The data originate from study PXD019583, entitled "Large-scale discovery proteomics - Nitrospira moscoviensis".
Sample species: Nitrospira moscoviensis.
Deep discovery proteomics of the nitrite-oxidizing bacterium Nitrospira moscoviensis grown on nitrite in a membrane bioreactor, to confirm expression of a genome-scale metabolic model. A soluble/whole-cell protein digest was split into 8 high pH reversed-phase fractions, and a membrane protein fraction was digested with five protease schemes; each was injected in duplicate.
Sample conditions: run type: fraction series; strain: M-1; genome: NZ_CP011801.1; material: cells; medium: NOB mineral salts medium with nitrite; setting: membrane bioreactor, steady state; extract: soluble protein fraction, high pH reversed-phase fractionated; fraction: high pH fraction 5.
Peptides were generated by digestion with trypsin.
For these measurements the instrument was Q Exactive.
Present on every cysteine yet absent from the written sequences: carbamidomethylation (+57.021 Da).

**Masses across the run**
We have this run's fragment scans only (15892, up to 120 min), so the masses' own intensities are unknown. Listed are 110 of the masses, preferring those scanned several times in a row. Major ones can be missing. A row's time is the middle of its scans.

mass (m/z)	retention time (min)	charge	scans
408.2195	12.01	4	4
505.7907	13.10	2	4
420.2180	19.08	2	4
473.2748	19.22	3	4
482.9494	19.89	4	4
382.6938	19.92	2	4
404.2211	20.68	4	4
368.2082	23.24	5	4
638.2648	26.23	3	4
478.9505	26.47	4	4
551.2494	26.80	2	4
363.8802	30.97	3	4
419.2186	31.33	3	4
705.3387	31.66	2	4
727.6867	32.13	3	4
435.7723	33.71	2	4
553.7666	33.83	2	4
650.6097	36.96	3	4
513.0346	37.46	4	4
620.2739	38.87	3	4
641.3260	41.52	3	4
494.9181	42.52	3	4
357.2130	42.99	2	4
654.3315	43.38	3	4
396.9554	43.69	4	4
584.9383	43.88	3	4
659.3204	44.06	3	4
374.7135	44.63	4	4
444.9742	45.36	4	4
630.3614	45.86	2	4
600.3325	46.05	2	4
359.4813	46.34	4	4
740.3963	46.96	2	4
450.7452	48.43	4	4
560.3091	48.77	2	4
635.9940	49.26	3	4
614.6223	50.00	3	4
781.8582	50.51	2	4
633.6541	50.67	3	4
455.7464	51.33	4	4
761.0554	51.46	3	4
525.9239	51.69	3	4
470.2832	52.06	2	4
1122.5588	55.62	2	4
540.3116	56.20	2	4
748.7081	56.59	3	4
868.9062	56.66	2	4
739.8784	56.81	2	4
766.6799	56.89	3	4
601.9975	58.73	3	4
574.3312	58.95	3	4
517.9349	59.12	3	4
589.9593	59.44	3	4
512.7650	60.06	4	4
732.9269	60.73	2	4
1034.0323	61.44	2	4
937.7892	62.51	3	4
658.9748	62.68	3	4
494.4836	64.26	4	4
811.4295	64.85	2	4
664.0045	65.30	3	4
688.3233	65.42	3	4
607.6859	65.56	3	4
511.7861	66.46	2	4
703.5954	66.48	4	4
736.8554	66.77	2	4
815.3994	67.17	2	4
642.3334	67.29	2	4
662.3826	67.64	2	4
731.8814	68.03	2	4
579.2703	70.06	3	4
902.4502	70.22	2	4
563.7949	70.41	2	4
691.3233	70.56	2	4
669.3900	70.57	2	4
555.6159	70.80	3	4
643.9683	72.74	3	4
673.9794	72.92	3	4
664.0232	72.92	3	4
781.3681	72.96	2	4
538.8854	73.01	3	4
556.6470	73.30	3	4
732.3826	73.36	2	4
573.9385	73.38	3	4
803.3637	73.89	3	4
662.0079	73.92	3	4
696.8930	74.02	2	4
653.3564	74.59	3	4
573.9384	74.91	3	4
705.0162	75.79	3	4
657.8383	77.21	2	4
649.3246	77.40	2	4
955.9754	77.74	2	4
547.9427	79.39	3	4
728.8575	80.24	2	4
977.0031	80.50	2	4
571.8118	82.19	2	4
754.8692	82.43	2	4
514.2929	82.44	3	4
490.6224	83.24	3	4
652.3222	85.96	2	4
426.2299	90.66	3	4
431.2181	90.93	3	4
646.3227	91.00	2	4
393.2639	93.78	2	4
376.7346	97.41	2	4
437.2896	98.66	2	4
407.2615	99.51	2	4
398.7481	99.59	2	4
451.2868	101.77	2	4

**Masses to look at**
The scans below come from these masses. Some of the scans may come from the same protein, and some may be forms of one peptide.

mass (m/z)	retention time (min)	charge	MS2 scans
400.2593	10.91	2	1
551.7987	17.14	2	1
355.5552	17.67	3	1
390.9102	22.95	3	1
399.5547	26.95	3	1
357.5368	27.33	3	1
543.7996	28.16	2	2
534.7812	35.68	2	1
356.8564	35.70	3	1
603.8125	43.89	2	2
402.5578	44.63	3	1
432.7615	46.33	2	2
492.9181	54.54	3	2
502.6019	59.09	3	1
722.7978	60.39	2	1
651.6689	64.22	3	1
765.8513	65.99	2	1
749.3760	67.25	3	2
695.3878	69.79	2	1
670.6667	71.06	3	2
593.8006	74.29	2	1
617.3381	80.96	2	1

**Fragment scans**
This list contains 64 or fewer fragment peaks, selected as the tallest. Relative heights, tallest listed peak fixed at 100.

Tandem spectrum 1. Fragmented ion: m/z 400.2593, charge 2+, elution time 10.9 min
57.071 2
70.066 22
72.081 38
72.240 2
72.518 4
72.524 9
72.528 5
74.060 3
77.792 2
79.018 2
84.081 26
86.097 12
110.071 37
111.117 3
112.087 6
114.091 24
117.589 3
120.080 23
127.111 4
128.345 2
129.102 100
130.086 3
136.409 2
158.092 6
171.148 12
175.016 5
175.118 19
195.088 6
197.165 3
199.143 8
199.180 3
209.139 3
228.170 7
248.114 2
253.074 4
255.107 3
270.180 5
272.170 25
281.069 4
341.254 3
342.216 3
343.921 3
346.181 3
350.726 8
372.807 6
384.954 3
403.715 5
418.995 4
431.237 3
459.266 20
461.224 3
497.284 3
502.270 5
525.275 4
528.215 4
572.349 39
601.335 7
Matches: {"VKLLNGR": 0.70}
Matched peaks:
57.071 2 none
70.066 22 none
72.081 38 immonium V
72.240 2 none
72.518 4 none
72.524 9 none
72.528 5 none
74.060 3 none
77.792 2 none
79.018 2 none
84.081 26 immonium K-17
86.097 12 immonium L/I
110.071 37 none
111.117 3 none
112.087 6 immonium R-17
114.091 24 none
117.589 3 none
120.080 23 none
127.111 4 none
128.345 2 none
129.102 100 none
130.086 3 none
136.409 2 none
158.092 6 y1-17
171.148 12 none
175.016 5 none
175.118 19 y1
195.088 6 none
197.165 3 none
199.143 8 none
199.180 3 none
209.139 3 none
228.170 7 b2
248.114 2 none
253.074 4 none
255.107 3 none
270.180 5 none
272.170 25 none
281.069 4 none
341.254 3 b3
342.216 3 y6-17^2
343.921 3 none
346.181 3 y3
350.726 8 y6^2
372.807 6 none
384.954 3 none
403.715 5 none
418.995 4 none
431.237 3 none
459.266 20 y4
461.224 3 none
497.284 3 none
502.270 5 none
525.275 4 none
528.215 4 none
572.349 39 y5
601.335 7 none

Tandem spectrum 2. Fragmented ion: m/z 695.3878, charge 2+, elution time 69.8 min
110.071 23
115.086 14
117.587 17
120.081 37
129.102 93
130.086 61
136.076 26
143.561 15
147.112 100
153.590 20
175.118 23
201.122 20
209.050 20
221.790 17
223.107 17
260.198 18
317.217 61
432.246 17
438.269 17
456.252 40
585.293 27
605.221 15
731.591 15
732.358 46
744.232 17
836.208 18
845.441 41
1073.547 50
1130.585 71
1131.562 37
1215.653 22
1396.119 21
Matches: {"RALDEFIIDGIK": 0.99}
Protein: Biotin carboxylase (accC, A0A0K2GCB2)
Matched peaks:
110.071 23 none
115.086 14 none
117.587 17 none
120.081 37 immonium F
129.102 93 y1-18
130.086 61 y1-17
136.076 26 none
143.561 15 none
147.112 100 y1
153.590 20 none
175.118 23 none
201.122 20 none
209.050 20 none
221.790 17 none
223.107 17 none
260.198 18 y2
317.217 61 y3
432.246 17 y4
438.269 17 none
456.252 40 b4
585.293 27 b5
605.221 15 none
731.591 15 none
732.358 46 b6
744.232 17 none
836.208 18 none
845.441 41 b7
1073.547 50 b9
1130.585 71 b10
1131.562 37 none
1215.653 22 y11-18
1396.119 21 none

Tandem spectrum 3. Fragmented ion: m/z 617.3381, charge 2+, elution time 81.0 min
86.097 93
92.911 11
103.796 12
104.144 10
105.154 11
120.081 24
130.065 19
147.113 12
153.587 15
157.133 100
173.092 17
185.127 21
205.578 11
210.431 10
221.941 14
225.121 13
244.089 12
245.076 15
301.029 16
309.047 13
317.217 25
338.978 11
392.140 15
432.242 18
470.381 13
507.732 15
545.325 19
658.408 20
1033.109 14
Against scan 2, the neutral mass is about 156.10 Da lighter. Shared peaks include that scan's y1, y3 and y4.
Matches: {"ALDEFIIDGIK": 0.99}
Protein: Biotin carboxylase (accC, A0A0K2GCB2)
Matched peaks:
86.097 93 immonium L/I
92.911 11 none
103.796 12 none
104.144 10 none
105.154 11 none
120.081 24 immonium F
130.065 19 none
147.113 12 y1
153.587 15 none
157.133 100 a2
173.092 17 none
185.127 21 b2
205.578 11 none
210.431 10 none
221.941 14 none
225.121 13 none
244.089 12 none
245.076 15 internal DE
301.029 16 none
309.047 13 none
317.217 25 y3
338.978 11 none
392.140 15 internal DEF
432.242 18 y4
470.381 13 none
507.732 15 none
545.325 19 y5
658.408 20 y6
1033.109 14 none

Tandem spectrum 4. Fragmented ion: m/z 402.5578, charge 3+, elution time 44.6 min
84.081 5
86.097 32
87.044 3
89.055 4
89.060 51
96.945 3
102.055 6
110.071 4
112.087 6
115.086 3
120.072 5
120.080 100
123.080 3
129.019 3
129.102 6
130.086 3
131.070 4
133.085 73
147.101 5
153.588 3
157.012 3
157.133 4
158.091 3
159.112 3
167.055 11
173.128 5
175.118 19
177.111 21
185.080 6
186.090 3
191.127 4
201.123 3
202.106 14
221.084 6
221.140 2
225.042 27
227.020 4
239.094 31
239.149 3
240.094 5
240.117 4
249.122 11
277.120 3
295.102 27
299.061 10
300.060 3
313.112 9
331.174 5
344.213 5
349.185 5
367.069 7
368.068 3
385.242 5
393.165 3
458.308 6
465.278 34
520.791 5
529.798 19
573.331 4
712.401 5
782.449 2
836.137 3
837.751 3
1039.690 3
Matches: {"FESIRDVALR": 0.99}
Protein: Putative methyltransferase (NITMOv2_3391, A0A0K2GFP3)
Matched peaks:
84.081 5 none
86.097 32 immonium L/I
87.044 3 none
89.055 4 none
89.060 51 none
96.945 3 none
102.055 6 immonium E
110.071 4 none
112.087 6 immonium R-17
115.086 3 none
120.072 5 none
120.080 100 immonium F
123.080 3 none
129.019 3 none
129.102 6 none
130.086 3 none
131.070 4 none
133.085 73 none
147.101 5 none
153.588 3 none
157.012 3 none
157.133 4 none
158.091 3 y1-17
159.112 3 none
167.055 11 none
173.128 5 none
175.118 19 y1
177.111 21 none
185.080 6 none
186.090 3 none
191.127 4 none
201.123 3 none
202.106 14 none
221.084 6 none
221.140 2 none
225.042 27 none
227.020 4 none
239.094 31 none
239.149 3 none
240.094 5 none
240.117 4 none
249.122 11 a2
277.120 3 b2
295.102 27 none
299.061 10 none
300.060 3 none
313.112 9 none
331.174 5 none
344.213 5 none
349.185 5 none
367.069 7 none
368.068 3 none
385.242 5 none
393.165 3 none
458.308 6 y4
465.278 34 y8^2
520.791 5 y9-18^2
529.798 19 y9^2
573.331 4 y5
712.401 5 y6-17
782.449 2 none
836.137 3 none
837.751 3 none
1039.690 3 none

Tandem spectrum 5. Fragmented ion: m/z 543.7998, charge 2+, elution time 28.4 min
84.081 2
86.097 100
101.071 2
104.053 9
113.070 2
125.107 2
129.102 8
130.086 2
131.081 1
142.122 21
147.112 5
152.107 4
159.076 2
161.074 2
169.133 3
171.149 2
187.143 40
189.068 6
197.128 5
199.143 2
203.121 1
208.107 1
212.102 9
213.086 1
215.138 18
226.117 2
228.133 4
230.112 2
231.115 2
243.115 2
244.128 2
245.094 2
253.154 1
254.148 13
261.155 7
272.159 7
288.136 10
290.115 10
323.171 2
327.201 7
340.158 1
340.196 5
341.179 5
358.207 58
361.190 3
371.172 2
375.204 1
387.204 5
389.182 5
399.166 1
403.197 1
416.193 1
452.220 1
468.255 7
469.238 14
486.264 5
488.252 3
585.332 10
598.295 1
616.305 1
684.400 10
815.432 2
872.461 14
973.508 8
Matches: {"ITGMVVQPNK": 0.99}
Protein: 2-isopropylmalate synthase (leuA, A0A0K2G8K3)
Matched peaks:
84.081 2 immonium K-17
86.097 100 immonium L/I
101.071 2 immonium Q
104.053 9 immonium M
113.070 2 none
125.107 2 none
129.102 8 y1-18
130.086 2 y1-17
131.081 1 internal TG-28
142.122 21 none
147.112 5 y1
152.107 4 none
159.076 2 internal TG
161.074 2 internal GM-28
169.133 3 none
171.149 2 internal VV-28
187.143 40 a2
189.068 6 internal GM
197.128 5 b2-18
199.143 2 internal VV
203.121 1 internal MV-28
208.107 1 none
212.102 9 internal PN
213.086 1 none
215.138 18 b2
226.117 2 internal QP
228.133 4 internal VQ
230.112 2 none
231.115 2 internal MV
243.115 2 none
244.128 2 y2-17
245.094 2 none
253.154 1 none
254.148 13 b3-18
261.155 7 y2
272.159 7 b3
288.136 10 internal GMV
290.115 10 internal TGM
323.171 2 none
327.201 7 internal VVQ
340.158 1 internal QPN
340.196 5 y3-18
341.179 5 y3-17
358.207 58 y3
361.190 3 none
371.172 2 none
375.204 1 a4
387.204 5 internal GMVV
389.182 5 internal TGMV
399.166 1 none
403.197 1 b4
416.193 1 none
452.220 1 none
468.255 7 y4-18
469.238 14 y4-17
486.264 5 y4
488.252 3 none
585.332 10 y5
598.295 1 none
616.305 1 none
684.400 10 y6
815.432 2 y7
872.461 14 y8
973.508 8 y9

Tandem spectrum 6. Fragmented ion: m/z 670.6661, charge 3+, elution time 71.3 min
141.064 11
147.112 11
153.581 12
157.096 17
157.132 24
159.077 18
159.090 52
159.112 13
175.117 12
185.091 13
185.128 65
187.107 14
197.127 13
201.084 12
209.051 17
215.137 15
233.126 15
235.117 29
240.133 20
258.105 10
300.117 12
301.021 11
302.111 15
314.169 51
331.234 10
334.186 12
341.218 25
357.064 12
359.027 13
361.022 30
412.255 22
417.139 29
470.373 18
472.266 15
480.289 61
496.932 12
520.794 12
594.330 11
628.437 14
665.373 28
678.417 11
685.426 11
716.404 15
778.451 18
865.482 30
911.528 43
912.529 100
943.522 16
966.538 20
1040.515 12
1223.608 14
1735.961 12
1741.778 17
Matches: {"ASVDDWLEQTSIANPHVK": 0.90}
Protein: Type 2 DNA topoisomerase 6 subunit B (top6B, A0A0K2GCK6)
Matched peaks:
141.064 11 b2-18
147.112 11 y1
153.581 12 none
157.096 17 none
157.132 24 none
159.077 18 b2
159.090 52 immonium W
159.112 13 none
175.117 12 none
185.091 13 none
185.128 65 none
187.107 14 none
197.127 13 none
201.084 12 none
209.051 17 none
215.137 15 none
233.126 15 none
235.117 29 none
240.133 20 b3-18
258.105 10 none
300.117 12 none
301.021 11 none
302.111 15 none
314.169 51 none
331.234 10 none
334.186 12 internal PHV
341.218 25 none
357.064 12 none
359.027 13 none
361.022 30 none
412.255 22 none
417.139 29 internal DDW
470.373 18 none
472.266 15 none
480.289 61 y4
496.932 12 none
520.794 12 none
594.330 11 y5
628.437 14 none
665.373 28 y6
678.417 11 none
685.426 11 none
716.404 15 none
778.451 18 y7
865.482 30 y8
911.528 43 none
912.529 100 none
943.522 16 none
966.538 20 y9
1040.515 12 none
1223.608 14 none
1735.961 12 none
1741.778 17 none

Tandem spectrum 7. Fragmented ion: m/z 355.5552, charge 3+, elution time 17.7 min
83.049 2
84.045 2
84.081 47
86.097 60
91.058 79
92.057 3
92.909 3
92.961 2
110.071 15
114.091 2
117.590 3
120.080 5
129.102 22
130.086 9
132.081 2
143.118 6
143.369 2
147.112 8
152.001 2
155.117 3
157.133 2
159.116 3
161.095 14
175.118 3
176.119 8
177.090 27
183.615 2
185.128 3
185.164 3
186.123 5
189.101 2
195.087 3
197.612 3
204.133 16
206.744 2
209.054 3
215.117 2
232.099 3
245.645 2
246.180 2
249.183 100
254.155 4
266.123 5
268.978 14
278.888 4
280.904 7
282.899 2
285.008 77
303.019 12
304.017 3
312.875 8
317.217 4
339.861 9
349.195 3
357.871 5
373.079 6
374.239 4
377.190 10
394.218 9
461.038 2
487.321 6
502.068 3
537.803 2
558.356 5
Matches: {"KAGHLALGIGK": 0.99}
Protein: Pyrophosphate--fructose 6-phosphate 1-phosphotransferase (pfp, A0A0K2GGX4)
Matched peaks:
83.049 2 none
84.045 2 none
84.081 47 immonium K-17
86.097 60 immonium L/I
91.058 79 none
92.057 3 none
92.909 3 none
92.961 2 none
110.071 15 immonium H
114.091 2 none
117.590 3 none
120.080 5 b3-18^2
129.102 22 y1-18
130.086 9 y1-17
132.081 2 none
143.118 6 none
143.369 2 none
147.112 8 y1
152.001 2 none
155.117 3 none
157.133 2 none
159.116 3 none
161.095 14 none
175.118 3 none
176.119 8 none
177.090 27 none
183.615 2 none
185.128 3 none
185.164 3 none
186.123 5 y2-18
189.101 2 b4-17^2
195.087 3 none
197.612 3 b4^2
204.133 16 y2
206.744 2 none
209.054 3 none
215.117 2 none
232.099 3 none
245.645 2 none
246.180 2 none
249.183 100 none
254.155 4 b5^2
266.123 5 internal AGH
268.978 14 none
278.888 4 none
280.904 7 none
282.899 2 none
285.008 77 none
303.019 12 none
304.017 3 none
312.875 8 none
317.217 4 y3
339.861 9 none
349.195 3 none
357.871 5 none
373.079 6 none
374.239 4 y4
377.190 10 b4-17
394.218 9 b4
461.038 2 none
487.321 6 y5
502.068 3 none
537.803 2 none
558.356 5 y6

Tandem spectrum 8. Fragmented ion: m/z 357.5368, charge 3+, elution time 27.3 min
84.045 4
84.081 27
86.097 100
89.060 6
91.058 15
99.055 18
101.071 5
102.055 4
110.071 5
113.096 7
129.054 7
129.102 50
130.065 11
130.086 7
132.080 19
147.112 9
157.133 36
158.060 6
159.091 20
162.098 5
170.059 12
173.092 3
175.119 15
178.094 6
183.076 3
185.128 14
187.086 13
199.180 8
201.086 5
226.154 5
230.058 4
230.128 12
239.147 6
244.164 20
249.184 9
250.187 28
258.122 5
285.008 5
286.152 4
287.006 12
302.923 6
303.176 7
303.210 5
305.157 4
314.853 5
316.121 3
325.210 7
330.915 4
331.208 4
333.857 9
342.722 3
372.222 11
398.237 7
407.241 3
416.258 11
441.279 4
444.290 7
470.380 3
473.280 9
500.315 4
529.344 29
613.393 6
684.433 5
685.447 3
Matches: {"AWEALKGAPK": 0.99}
Protein: 2-isopropylmalate synthase (leuA, A0A0K2G8K3)
Matched peaks:
84.045 4 immonium E-18
84.081 27 immonium K-17
86.097 100 immonium L/I
89.060 6 none
91.058 15 none
99.055 18 none
101.071 5 none
102.055 4 immonium E
110.071 5 none
113.096 7 none
129.054 7 none
129.102 50 y1-18
130.065 11 none
130.086 7 y1-17
132.080 19 none
147.112 9 y1
157.133 36 none
158.060 6 none
159.091 20 immonium W
162.098 5 none
170.059 12 none
173.092 3 none
175.119 15 none
178.094 6 none
183.076 3 none
185.128 14 none
187.086 13 none
199.180 8 none
201.086 5 none
226.154 5 y2-18
230.058 4 none
230.128 12 a2
239.147 6 none
244.164 20 y2
249.184 9 none
250.187 28 none
258.122 5 b2
285.008 5 none
286.152 4 none
287.006 12 none
302.923 6 none
303.176 7 none
303.210 5 none
305.157 4 none
314.853 5 none
316.121 3 none
325.210 7 none
330.915 4 none
331.208 4 none
333.857 9 y9^3
342.722 3 y7^2
372.222 11 y4
398.237 7 y8-18^2
407.241 3 y8^2
416.258 11 none
441.279 4 none
444.290 7 none
470.380 3 none
473.280 9 none
500.315 4 y5
529.344 29 none
613.393 6 y6
684.433 5 y7
685.447 3 none

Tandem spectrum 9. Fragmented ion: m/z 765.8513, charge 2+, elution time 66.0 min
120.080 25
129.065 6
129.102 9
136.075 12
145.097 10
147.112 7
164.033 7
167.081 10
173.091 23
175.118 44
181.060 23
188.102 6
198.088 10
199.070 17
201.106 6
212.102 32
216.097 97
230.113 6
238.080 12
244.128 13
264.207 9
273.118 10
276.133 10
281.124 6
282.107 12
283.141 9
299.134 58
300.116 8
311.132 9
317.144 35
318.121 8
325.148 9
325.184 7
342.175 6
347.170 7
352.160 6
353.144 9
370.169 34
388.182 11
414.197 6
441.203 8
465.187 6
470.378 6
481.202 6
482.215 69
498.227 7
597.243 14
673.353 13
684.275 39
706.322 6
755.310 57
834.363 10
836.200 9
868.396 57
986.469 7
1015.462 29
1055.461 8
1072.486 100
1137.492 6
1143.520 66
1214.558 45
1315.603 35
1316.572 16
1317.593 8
Matches: {"SQTAAGFLASDFCR": 0.99}
Protein: Type 2 DNA topoisomerase 6 subunit B (top6B, A0A0K2GCK6)
Matched peaks:
120.080 25 immonium F
129.065 6 internal AG
129.102 9 none
136.075 12 none
145.097 10 internal TA-28
147.112 7 none
164.033 7 none
167.081 10 none
173.091 23 internal TA
175.118 44 y1
181.060 23 none
188.102 6 a2
198.088 10 b2-18
199.070 17 b2-17
201.106 6 none
212.102 32 internal QT-18
216.097 97 b2
230.113 6 internal QT
238.080 12 none
244.128 13 internal TAA
264.207 9 none
273.118 10 none
276.133 10 internal AGF
281.124 6 none
282.107 12 none
283.141 9 none
299.134 58 b3-18
300.116 8 b3-17
311.132 9 none
317.144 35 b3
318.121 8 y2-17
325.148 9 none
325.184 7 none
342.175 6 none
347.170 7 internal AAGF
352.160 6 none
353.144 9 none
370.169 34 b4-18
388.182 11 b4
414.197 6 none
441.203 8 b5-18
465.187 6 y3-17
470.378 6 none
481.202 6 none
482.215 69 y3
498.227 7 b6-18
597.243 14 y4
673.353 13 none
684.275 39 y5
706.322 6 none
755.310 57 y6
834.363 10 none
836.200 9 none
868.396 57 y7
986.469 7 none
1015.462 29 y8
1055.461 8 y9-17
1072.486 100 y9
1137.492 6 none
1143.520 66 y10
1214.558 45 y11
1315.603 35 y12
1316.572 16 none
1317.593 8 none

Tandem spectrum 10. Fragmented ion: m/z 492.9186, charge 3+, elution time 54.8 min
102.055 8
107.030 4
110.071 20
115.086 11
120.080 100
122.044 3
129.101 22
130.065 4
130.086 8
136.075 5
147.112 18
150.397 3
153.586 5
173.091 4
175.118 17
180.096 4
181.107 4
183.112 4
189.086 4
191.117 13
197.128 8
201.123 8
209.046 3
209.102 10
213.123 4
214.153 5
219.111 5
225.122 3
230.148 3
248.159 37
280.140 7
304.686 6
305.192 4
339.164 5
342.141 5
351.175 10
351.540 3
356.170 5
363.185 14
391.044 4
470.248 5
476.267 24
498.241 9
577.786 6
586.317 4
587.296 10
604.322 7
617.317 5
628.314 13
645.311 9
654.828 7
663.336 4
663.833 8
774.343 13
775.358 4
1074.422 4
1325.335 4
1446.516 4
Matches: {"AAAHFFEVQIDTK": 0.99}
Protein: Type 2 DNA topoisomerase 6 subunit B (top6B, A0A0K2GCK6)
Matched peaks:
102.055 8 immonium E
107.030 4 none
110.071 20 immonium H
115.086 11 a2
120.080 100 immonium F
122.044 3 none
129.101 22 y1-18
130.065 4 none
130.086 8 y1-17
136.075 5 none
147.112 18 y1
150.397 3 none
153.586 5 none
173.091 4 y3-18^2
175.118 17 none
180.096 4 none
181.107 4 internal AH-28
183.112 4 none
189.086 4 none
191.117 13 none
197.128 8 none
201.123 8 none
209.046 3 none
209.102 10 internal AH
213.123 4 none
214.153 5 none
219.111 5 none
225.122 3 none
230.148 3 y2-18
248.159 37 y2
280.140 7 internal AAH
304.686 6 none
305.192 4 none
339.164 5 none
342.141 5 none
351.175 10 b4
351.540 3 none
356.170 5 internal AHF
363.185 14 y3
391.044 4 none
470.248 5 a5
476.267 24 y4
498.241 9 b5
577.786 6 none
586.317 4 y5-18
587.296 10 y5-17
604.322 7 y5
617.317 5 a6
628.314 13 none
645.311 9 b6
654.828 7 none
663.336 4 none
663.833 8 none
774.343 13 b7
775.358 4 none
1074.422 4 none
1325.335 4 none
1446.516 4 none

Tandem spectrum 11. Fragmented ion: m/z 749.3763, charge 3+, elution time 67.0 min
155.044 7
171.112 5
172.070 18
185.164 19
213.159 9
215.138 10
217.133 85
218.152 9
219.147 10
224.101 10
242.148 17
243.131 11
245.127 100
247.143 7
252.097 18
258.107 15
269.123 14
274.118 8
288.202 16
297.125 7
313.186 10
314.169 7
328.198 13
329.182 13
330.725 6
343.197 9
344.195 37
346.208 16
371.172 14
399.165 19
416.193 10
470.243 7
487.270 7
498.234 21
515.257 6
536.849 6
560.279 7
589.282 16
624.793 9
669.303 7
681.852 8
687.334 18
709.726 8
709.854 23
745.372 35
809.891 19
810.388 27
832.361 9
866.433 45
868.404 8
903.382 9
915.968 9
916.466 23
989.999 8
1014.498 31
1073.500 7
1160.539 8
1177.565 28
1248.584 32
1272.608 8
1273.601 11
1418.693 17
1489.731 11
Matches: {"GNPFVIEAGLAYGNRPEDQAK": 0.99}
Protein: Type 2 DNA topoisomerase 6 subunit B (top6B, A0A0K2GCK6)
Matched peaks:
155.044 7 b2-17
171.112 5 internal GL
172.070 18 b2
185.164 19 internal VI-28
213.159 9 internal VI
215.138 10 internal IE-28
217.133 85 internal PF-28
218.152 9 y2
219.147 10 internal FV-28
224.101 10 none
242.148 17 internal AGL
243.131 11 internal IE
245.127 100 internal PF
247.143 7 internal FV
252.097 18 b3-17
258.107 15 internal EAG
269.123 14 b3
274.118 8 none
288.202 16 none
297.125 7 none
313.186 10 internal AGLA
314.169 7 internal IEA
328.198 13 y3-18
329.182 13 y3-17
330.725 6 none
343.197 9 none
344.195 37 internal PFV
346.208 16 y3
371.172 14 none
399.165 19 b4-17
416.193 10 b4
470.243 7 none
487.270 7 none
498.234 21 b5-17
515.257 6 b5
536.849 6 none
560.279 7 none
589.282 16 y10^2
624.793 9 y11^2
669.303 7 none
681.852 8 none
687.334 18 y6
709.726 8 none
709.854 23 y13^2
745.372 35 y14^2
809.891 19 y15^2
810.388 27 y15^2+i
832.361 9 none
866.433 45 y16^2
868.404 8 b9-17
903.382 9 none
915.968 9 y17^2
916.466 23 none
989.999 8 none
1014.498 31 y9
1073.500 7 none
1160.539 8 y10-17
1177.565 28 y10
1248.584 32 y11
1272.608 8 b13-17
1273.601 11 b13-17+i
1418.693 17 y13
1489.731 11 y14

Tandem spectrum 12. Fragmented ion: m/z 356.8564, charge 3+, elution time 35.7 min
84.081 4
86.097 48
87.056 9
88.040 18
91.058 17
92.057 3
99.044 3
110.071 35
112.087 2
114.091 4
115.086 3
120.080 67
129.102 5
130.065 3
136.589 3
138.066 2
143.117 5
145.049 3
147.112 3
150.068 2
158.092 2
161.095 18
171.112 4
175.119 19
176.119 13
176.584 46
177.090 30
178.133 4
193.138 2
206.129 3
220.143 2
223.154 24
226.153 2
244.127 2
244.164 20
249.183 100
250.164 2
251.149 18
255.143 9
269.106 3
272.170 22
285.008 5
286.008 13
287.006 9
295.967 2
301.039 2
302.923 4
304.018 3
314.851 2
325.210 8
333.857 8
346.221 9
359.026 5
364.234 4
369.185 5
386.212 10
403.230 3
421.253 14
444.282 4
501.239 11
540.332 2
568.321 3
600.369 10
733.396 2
Matches: {"HLLGFDNPR": 0.99}
Protein: Type 2 DNA topoisomerase 6 subunit B (top6B, A0A0K2GCK6)
Matched peaks:
84.081 4 none
86.097 48 immonium L/I
87.056 9 immonium N
88.040 18 immonium D
91.058 17 none
92.057 3 none
99.044 3 none
110.071 35 immonium H
112.087 2 immonium R-17
114.091 4 none
115.086 3 none
120.080 67 immonium F
129.102 5 none
130.065 3 none
136.589 3 y2^2
138.066 2 none
143.117 5 internal LG-28
145.049 3 none
147.112 3 none
150.068 2 none
158.092 2 y1-17
161.095 18 none
171.112 4 internal LG
175.119 19 y1
176.119 13 none
176.584 46 none
177.090 30 none
178.133 4 none
193.138 2 none
206.129 3 none
220.143 2 none
223.154 24 a2
226.153 2 none
244.127 2 none
244.164 20 none
249.183 100 none
250.164 2 none
251.149 18 b2
255.143 9 y2-17
269.106 3 none
272.170 22 y2
285.008 5 none
286.008 13 none
287.006 9 none
295.967 2 none
301.039 2 none
302.923 4 none
304.018 3 none
314.851 2 none
325.210 8 none
333.857 8 none
346.221 9 b3-18
359.026 5 none
364.234 4 b3
369.185 5 y3-17
386.212 10 y3
403.230 3 none
421.253 14 b4
444.282 4 none
501.239 11 y4
540.332 2 none
568.321 3 b5
600.369 10 none
733.396 2 none

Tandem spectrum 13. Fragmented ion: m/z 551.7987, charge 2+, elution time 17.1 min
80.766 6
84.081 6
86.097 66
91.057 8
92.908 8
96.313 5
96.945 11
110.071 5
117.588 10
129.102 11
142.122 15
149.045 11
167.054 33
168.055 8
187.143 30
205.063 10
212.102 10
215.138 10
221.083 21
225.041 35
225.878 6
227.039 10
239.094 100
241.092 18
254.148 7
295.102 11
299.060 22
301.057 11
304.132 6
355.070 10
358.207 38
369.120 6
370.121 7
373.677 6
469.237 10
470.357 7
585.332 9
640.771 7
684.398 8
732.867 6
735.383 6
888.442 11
Compared with scan 5, the neutral mass is about 16.00 Da heavier. The peaks in common include that scan's b2, y3, y5 and y6.
Matches: {"ITGM[Oxidation]VVQPNK": 0.90}
Protein: 2-isopropylmalate synthase (leuA, A0A0K2G8K3)
Matched peaks:
80.766 6 none
84.081 6 immonium K-17
86.097 66 immonium L/I
91.057 8 none
92.908 8 none
96.313 5 none
96.945 11 none
110.071 5 none
117.588 10 none
129.102 11 y1-18
142.122 15 none
149.045 11 none
167.054 33 none
168.055 8 none
187.143 30 a2
205.063 10 none
212.102 10 none
215.138 10 b2
221.083 21 none
225.041 35 none
225.878 6 none
227.039 10 none
239.094 100 none
241.092 18 none
254.148 7 b3-18
295.102 11 none
299.060 22 none
301.057 11 none
304.132 6 internal GM[Oxidation]V
355.070 10 none
358.207 38 y3
369.120 6 none
370.121 7 none
373.677 6 none
469.237 10 y4-17
470.357 7 none
585.332 9 y5
640.771 7 none
684.398 8 y6
732.867 6 none
735.383 6 none
888.442 11 none

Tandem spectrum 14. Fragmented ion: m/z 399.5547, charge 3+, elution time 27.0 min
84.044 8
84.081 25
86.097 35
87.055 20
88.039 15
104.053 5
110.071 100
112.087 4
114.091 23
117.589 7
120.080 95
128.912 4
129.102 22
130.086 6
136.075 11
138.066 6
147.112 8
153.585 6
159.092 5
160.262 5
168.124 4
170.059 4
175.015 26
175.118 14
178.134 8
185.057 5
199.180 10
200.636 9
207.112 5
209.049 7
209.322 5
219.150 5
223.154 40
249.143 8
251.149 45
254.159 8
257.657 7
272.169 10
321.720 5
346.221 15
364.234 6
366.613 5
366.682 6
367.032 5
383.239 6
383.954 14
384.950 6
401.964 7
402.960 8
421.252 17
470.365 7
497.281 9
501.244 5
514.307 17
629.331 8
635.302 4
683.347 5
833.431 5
Against scan 12, the neutral mass is about 128.09 Da heavier. Shared peaks include scan 12's b2, b3 and b4. Shifted by that mass, divided by the ion's charge: that scan's y2^2 to 200.636 (y3^2 here), y3 to 514.307 (y4 here), y4 to 629.331 (y5 here).
Matches: {"HLLGFDNPRK": 0.99}
Protein: Type 2 DNA topoisomerase 6 subunit B (top6B, A0A0K2GCK6)
Matched peaks:
84.044 8 none
84.081 25 immonium K-17
86.097 35 immonium L/I
87.055 20 immonium N
88.039 15 immonium D
104.053 5 none
110.071 100 immonium H
112.087 4 immonium R-17
114.091 23 none
117.589 7 none
120.080 95 immonium F
128.912 4 none
129.102 22 y1-18
130.086 6 y1-17
136.075 11 none
138.066 6 none
147.112 8 y1
153.585 6 none
159.092 5 none
160.262 5 none
168.124 4 none
170.059 4 none
175.015 26 none
175.118 14 none
178.134 8 none
185.057 5 none
199.180 10 none
200.636 9 y3^2
207.112 5 none
209.049 7 none
209.322 5 none
219.150 5 none
223.154 40 a2
249.143 8 y4-17^2
251.149 45 b2
254.159 8 internal PR
257.657 7 y4^2
272.169 10 none
321.720 5 none
346.221 15 b3-18
364.234 6 b3
366.613 5 none
366.682 6 none
367.032 5 none
383.239 6 y3-17
383.954 14 none
384.950 6 none
401.964 7 none
402.960 8 none
421.252 17 b4
470.365 7 none
497.281 9 y4-17
501.244 5 none
514.307 17 y4
629.331 8 y5
635.302 4 none
683.347 5 b6
833.431 5 none

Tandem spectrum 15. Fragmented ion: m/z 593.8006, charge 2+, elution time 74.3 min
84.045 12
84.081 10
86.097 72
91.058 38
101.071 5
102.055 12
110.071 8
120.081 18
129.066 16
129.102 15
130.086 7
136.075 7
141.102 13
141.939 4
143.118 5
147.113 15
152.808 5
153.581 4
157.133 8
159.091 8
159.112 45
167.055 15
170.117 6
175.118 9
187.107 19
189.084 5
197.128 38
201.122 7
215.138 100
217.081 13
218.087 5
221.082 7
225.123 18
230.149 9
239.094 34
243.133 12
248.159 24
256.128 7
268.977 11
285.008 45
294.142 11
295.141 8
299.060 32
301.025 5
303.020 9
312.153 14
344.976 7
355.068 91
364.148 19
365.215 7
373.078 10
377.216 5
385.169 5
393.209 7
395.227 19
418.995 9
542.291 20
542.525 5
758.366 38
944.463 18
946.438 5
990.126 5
Matches: {"EISVSEFFTK": 0.99}
Protein: Type 2 DNA topoisomerase 6 subunit B (top6B, A0A0K2GCK6)
Matched peaks:
84.045 12 immonium E-18
84.081 10 immonium K-17
86.097 72 immonium L/I
91.058 38 none
101.071 5 none
102.055 12 a1
110.071 8 none
120.081 18 immonium F
129.066 16 none
129.102 15 y1-18
130.086 7 y1-17
136.075 7 none
141.102 13 none
141.939 4 none
143.118 5 none
147.113 15 y1
152.808 5 none
153.581 4 none
157.133 8 none
159.091 8 none
159.112 45 none
167.055 15 none
170.117 6 none
175.118 9 none
187.107 19 none
189.084 5 none
197.128 38 none
201.122 7 none
215.138 100 a2
217.081 13 none
218.087 5 none
221.082 7 none
225.123 18 b2-18
230.149 9 y2-18
239.094 34 none
243.133 12 b2
248.159 24 y2
256.128 7 none
268.977 11 none
285.008 45 none
294.142 11 none
295.141 8 none
299.060 32 none
301.025 5 none
303.020 9 none
312.153 14 b3-18
344.976 7 none
355.068 91 none
364.148 19 internal SEF
365.215 7 none
373.078 10 none
377.216 5 y3-18
385.169 5 none
393.209 7 none
395.227 19 y3
418.995 9 none
542.291 20 y4
542.525 5 none
758.366 38 y6
944.463 18 y8
946.438 5 none
990.126 5 none

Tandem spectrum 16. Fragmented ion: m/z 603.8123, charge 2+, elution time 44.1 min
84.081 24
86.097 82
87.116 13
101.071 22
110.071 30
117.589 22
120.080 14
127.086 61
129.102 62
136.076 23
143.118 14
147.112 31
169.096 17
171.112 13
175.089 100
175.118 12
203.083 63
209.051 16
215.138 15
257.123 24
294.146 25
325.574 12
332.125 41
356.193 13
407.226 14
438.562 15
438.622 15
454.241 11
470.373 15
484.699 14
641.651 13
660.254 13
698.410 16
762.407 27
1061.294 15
Matches: {"AMEIGAQVIM[Oxidation]K": 0.99}
Protein: Uridylate kinase (pyrH, A0A0K2GB29)
Matched peaks:
84.081 24 immonium K-17
86.097 82 immonium L/I
87.116 13 none
101.071 22 immonium Q
110.071 30 none
117.589 22 none
120.080 14 none
127.086 61 none
129.102 62 y1-18
136.076 23 none
143.118 14 internal IG-28
147.112 31 y1
169.096 17 none
171.112 13 internal IG
175.089 100 a2
175.118 12 none
203.083 63 b2
209.051 16 none
215.138 15 none
257.123 24 internal GAQ
294.146 25 y2
325.574 12 none
332.125 41 b3
356.193 13 internal GAQV
407.226 14 y3
438.562 15 none
438.622 15 none
454.241 11 none
470.373 15 none
484.699 14 none
641.651 13 none
660.254 13 none
698.410 16 y7-64
762.407 27 y7
1061.294 15 none

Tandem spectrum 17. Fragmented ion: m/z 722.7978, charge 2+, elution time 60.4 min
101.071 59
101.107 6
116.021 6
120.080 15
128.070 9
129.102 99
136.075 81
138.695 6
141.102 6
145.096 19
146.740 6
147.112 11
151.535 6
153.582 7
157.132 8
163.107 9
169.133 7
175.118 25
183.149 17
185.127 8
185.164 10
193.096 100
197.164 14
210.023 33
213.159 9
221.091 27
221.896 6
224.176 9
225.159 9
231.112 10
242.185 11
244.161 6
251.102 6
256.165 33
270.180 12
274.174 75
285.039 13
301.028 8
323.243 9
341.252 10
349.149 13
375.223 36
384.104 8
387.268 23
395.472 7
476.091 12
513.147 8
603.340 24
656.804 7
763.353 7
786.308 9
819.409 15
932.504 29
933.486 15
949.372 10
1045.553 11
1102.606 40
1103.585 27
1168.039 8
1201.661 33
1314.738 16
Matches: unidentified

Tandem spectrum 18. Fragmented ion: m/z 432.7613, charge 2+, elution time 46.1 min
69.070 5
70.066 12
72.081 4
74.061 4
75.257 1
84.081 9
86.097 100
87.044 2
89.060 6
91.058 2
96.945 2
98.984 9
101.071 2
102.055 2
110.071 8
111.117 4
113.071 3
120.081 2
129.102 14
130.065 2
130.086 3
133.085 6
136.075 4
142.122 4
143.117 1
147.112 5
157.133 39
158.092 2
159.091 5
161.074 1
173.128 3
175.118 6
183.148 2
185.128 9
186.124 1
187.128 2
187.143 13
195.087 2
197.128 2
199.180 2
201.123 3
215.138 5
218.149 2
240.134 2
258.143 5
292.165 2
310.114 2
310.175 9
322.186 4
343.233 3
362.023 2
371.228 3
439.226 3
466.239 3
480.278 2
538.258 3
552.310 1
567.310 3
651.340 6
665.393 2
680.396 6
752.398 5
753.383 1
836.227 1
Matches: {"AILSGLYK": 0.98}
Protein: Type 2 DNA topoisomerase 6 subunit B (top6B, A0A0K2GCK6)
Matched peaks:
69.070 5 none
70.066 12 none
72.081 4 none
74.061 4 none
75.257 1 none
84.081 9 immonium K-17
86.097 100 immonium L/I
87.044 2 none
89.060 6 none
91.058 2 none
96.945 2 none
98.984 9 none
101.071 2 none
102.055 2 none
110.071 8 none
111.117 4 none
113.071 3 none
120.081 2 none
129.102 14 y1-18
130.065 2 none
130.086 3 y1-17
133.085 6 none
136.075 4 immonium Y
142.122 4 none
143.117 1 none
147.112 5 y1
157.133 39 a2
158.092 2 none
159.091 5 none
161.074 1 none
173.128 3 internal LS-28
175.118 6 none
183.148 2 none
185.128 9 b2
186.124 1 none
187.128 2 none
187.143 13 none
195.087 2 none
197.128 2 none
199.180 2 none
201.123 3 internal LS
215.138 5 none
218.149 2 none
240.134 2 internal LSG-18
258.143 5 internal LSG
292.165 2 y2-18
310.114 2 none
310.175 9 y2
322.186 4 none
343.233 3 none
362.023 2 none
371.228 3 internal ILSG
439.226 3 none
466.239 3 none
480.278 2 y4
538.258 3 none
552.310 1 none
567.310 3 y5
651.340 6 none
665.393 2 none
680.396 6 y6
752.398 5 none
753.383 1 none
836.227 1 none

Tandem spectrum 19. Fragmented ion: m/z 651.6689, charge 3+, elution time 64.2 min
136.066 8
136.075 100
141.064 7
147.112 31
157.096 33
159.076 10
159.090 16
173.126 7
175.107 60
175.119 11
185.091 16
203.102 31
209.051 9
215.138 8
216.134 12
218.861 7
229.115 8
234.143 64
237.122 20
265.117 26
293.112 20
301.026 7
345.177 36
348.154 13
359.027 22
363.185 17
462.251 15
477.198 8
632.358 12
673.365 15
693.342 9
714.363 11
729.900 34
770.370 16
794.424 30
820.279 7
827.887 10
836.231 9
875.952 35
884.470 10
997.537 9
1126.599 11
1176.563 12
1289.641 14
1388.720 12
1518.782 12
Matches: {"TTYEIMRPESIGLVESK": 0.99}
Protein: 2-isopropylmalate synthase (leuA, A0A0K2G8K3)
Matched peaks:
136.066 8 none
136.075 100 immonium Y
141.064 7 none
147.112 31 y1
157.096 33 none
159.076 10 none
159.090 16 none
173.126 7 none
175.107 60 a2
175.119 11 none
185.091 16 b2-18
203.102 31 b2
209.051 9 none
215.138 8 none
216.134 12 y2-18
218.861 7 none
229.115 8 internal VE
234.143 64 y2
237.122 20 internal TY-28
265.117 26 internal TY
293.112 20 internal YE
301.026 7 none
345.177 36 y3-18
348.154 13 b3-18
359.027 22 none
363.185 17 y3
462.251 15 y4
477.198 8 b4-18
632.358 12 y6
673.365 15 none
693.342 9 none
714.363 11 none
729.900 34 y13^2
770.370 16 none
794.424 30 y14^2
820.279 7 none
827.887 10 none
836.231 9 none
875.952 35 y15^2
884.470 10 none
997.537 9 none
1126.599 11 none
1176.563 12 none
1289.641 14 none
1388.720 12 none
1518.782 12 none

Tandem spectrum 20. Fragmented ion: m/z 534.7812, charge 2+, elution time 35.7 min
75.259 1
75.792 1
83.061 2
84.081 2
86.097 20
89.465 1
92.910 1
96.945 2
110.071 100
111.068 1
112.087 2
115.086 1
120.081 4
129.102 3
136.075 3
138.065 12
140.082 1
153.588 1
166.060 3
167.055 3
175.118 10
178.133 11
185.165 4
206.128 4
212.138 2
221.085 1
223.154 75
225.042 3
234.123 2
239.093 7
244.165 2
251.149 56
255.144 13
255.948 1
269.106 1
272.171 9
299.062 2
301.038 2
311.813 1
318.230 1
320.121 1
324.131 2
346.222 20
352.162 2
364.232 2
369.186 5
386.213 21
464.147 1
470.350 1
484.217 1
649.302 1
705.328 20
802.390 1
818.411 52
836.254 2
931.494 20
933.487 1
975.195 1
Same neutral mass as scan 12, in a different charge state and at about the same time. The peaks in common include that scan's b2, b3, y1, y2 and y3.
Matches: {"HLLGFDNPR": 0.99}
Protein: Type 2 DNA topoisomerase 6 subunit B (top6B, A0A0K2GCK6)
Matched peaks:
75.259 1 none
75.792 1 none
83.061 2 none
84.081 2 none
86.097 20 immonium L/I
89.465 1 none
92.910 1 none
96.945 2 none
110.071 100 immonium H
111.068 1 none
112.087 2 immonium R-17
115.086 1 none
120.081 4 immonium F
129.102 3 none
136.075 3 none
138.065 12 none
140.082 1 none
153.588 1 none
166.060 3 none
167.055 3 none
175.118 10 y1
178.133 11 none
185.165 4 none
206.128 4 none
212.138 2 none
221.085 1 none
223.154 75 a2
225.042 3 none
234.123 2 none
239.093 7 none
244.165 2 none
251.149 56 b2
255.144 13 y2-17
255.948 1 none
269.106 1 none
272.171 9 y2
299.062 2 none
301.038 2 none
311.813 1 none
318.230 1 none
320.121 1 internal GFD
324.131 2 none
346.222 20 b3-18
352.162 2 none
364.232 2 b3
369.186 5 y3-17
386.213 21 y3
464.147 1 none
470.350 1 none
484.217 1 y4-17
649.302 1 none
705.328 20 y6
802.390 1 none
818.411 52 y7
836.254 2 none
931.494 20 y8
933.487 1 none
975.195 1 none

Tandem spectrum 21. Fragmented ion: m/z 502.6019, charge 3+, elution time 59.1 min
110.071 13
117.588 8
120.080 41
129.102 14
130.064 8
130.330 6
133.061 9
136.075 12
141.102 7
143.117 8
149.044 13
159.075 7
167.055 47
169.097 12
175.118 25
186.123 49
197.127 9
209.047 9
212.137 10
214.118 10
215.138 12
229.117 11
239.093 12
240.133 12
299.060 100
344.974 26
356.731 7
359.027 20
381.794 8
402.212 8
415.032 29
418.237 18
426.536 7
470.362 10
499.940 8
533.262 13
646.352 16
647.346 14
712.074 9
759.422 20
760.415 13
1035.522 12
Matches: {"NVGTVEFLLDKDR": 0.99}
Protein: Biotin carboxylase (accC, A0A0K2GCB2)
Matched peaks:
110.071 13 none
117.588 8 none
120.080 41 immonium F
129.102 14 none
130.064 8 none
130.330 6 none
133.061 9 none
136.075 12 none
141.102 7 none
143.117 8 none
149.044 13 none
159.075 7 none
167.055 47 none
169.097 12 none
175.118 25 y1
186.123 49 a2
197.127 9 none
209.047 9 none
212.137 10 none
214.118 10 b2
215.138 12 none
229.117 11 none
239.093 12 none
240.133 12 none
299.060 100 none
344.974 26 none
356.731 7 none
359.027 20 none
381.794 8 none
402.212 8 none
415.032 29 none
418.237 18 y3
426.536 7 none
470.362 10 none
499.940 8 none
533.262 13 y4
646.352 16 y5
647.346 14 none
712.074 9 none
759.422 20 y6
760.415 13 none
1035.522 12 y8

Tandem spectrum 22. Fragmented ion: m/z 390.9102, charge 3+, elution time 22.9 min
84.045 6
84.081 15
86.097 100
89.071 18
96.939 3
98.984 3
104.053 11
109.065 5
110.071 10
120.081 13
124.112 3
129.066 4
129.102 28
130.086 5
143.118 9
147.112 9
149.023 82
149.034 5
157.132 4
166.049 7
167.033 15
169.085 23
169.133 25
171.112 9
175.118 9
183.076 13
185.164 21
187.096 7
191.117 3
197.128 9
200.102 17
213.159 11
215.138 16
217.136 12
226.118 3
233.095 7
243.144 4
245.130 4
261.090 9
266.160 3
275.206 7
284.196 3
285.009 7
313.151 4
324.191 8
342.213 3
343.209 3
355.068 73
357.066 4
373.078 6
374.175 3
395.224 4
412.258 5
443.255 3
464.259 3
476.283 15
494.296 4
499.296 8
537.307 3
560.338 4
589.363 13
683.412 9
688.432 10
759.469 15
Matches: {"AQIVAVISNKK": 0.99}
Protein: Phosphoribosylglycinamide formyltransferase (purN, A0A0K2G999)
Matched peaks:
84.045 6 immonium Q-17
84.081 15 immonium K-17
86.097 100 immonium L/I
89.071 18 none
96.939 3 none
98.984 3 none
104.053 11 none
109.065 5 none
110.071 10 none
120.081 13 none
124.112 3 none
129.066 4 none
129.102 28 y1-18
130.086 5 y1-17
143.118 9 none
147.112 9 y1
149.023 82 none
149.034 5 none
157.132 4 none
166.049 7 none
167.033 15 none
169.085 23 none
169.133 25 none
171.112 9 none
175.118 9 none
183.076 13 b2-17
185.164 21 none
187.096 7 none
191.117 3 none
197.128 9 none
200.102 17 b2
213.159 11 none
215.138 16 none
217.136 12 none
226.118 3 none
233.095 7 none
243.144 4 none
245.130 4 none
261.090 9 none
266.160 3 none
275.206 7 y2
284.196 3 internal IVA
285.009 7 none
313.151 4 none
324.191 8 none
342.213 3 none
343.209 3 none
355.068 73 none
357.066 4 none
373.078 6 none
374.175 3 none
395.224 4 b4-17
412.258 5 b4
443.255 3 none
464.259 3 none
476.283 15 y4
494.296 4 none
499.296 8 none
537.307 3 none
560.338 4 none
589.363 13 y5
683.412 9 none
688.432 10 y6
759.469 15 y7

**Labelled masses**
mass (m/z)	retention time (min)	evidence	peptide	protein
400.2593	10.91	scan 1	VKLLNGR (uncertain)	-
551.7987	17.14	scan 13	ITGM[Oxidation]VVQPNK	leuA
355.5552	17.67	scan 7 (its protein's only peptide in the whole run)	KAGHLALGIGK	pfp (rests on one peptide)
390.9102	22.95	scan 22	AQIVAVISNKK	purN
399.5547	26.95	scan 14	HLLGFDNPRK	top6B
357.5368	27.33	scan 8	AWEALKGAPK	leuA
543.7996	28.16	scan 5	ITGMVVQPNK	leuA
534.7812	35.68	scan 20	HLLGFDNPR	top6B
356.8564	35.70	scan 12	HLLGFDNPR	top6B
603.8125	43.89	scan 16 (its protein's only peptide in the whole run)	AMEIGAQVIM[Oxidation]K	pyrH (rests on one peptide)
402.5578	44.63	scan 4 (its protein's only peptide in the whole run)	FESIRDVALR	Putative methyltransferase (A0A0K2GFP3) (rests on one peptide)
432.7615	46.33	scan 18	AILSGLYK	top6B
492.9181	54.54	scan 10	AAAHFFEVQIDTK	top6B
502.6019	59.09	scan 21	NVGTVEFLLDKDR	accC
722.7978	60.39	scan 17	unknown	-
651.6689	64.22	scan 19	TTYEIMRPESIGLVESK	leuA
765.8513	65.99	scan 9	SQTAAGFLASDFCR	top6B
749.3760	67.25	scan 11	GNPFVIEAGLAYGNRPEDQAK	top6B
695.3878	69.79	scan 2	RALDEFIIDGIK	accC
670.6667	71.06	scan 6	ASVDDWLEQTSIANPHVK	top6B
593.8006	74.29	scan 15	EISVSEFFTK	top6B
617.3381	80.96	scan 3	ALDEFIIDGIK	accC

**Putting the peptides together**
- Scans 2, 3 and 21: 3 peptides of Biotin carboxylase (accC, A0A0K2GCB2). These scans cover residues 270-282 and 404-415 of its 446 residues.
- Scans 5, 8, 13 and 19: 3 peptides of 2-isopropylmalate synthase (leuA, A0A0K2G8K3). These scans cover residues 84-93, 276-285 and 309-325 of its 514 residues.
- Scans 6, 9, 10, 11, 12, 14, 15, 18 and 20: 8 peptides of Type 2 DNA topoisomerase 6 subunit B (top6B, A0A0K2GCK6). These scans cover residues 49-58, 61-70, 186-198, 233-250, 298-311, 367-374 and 393-413 of its 681 residues.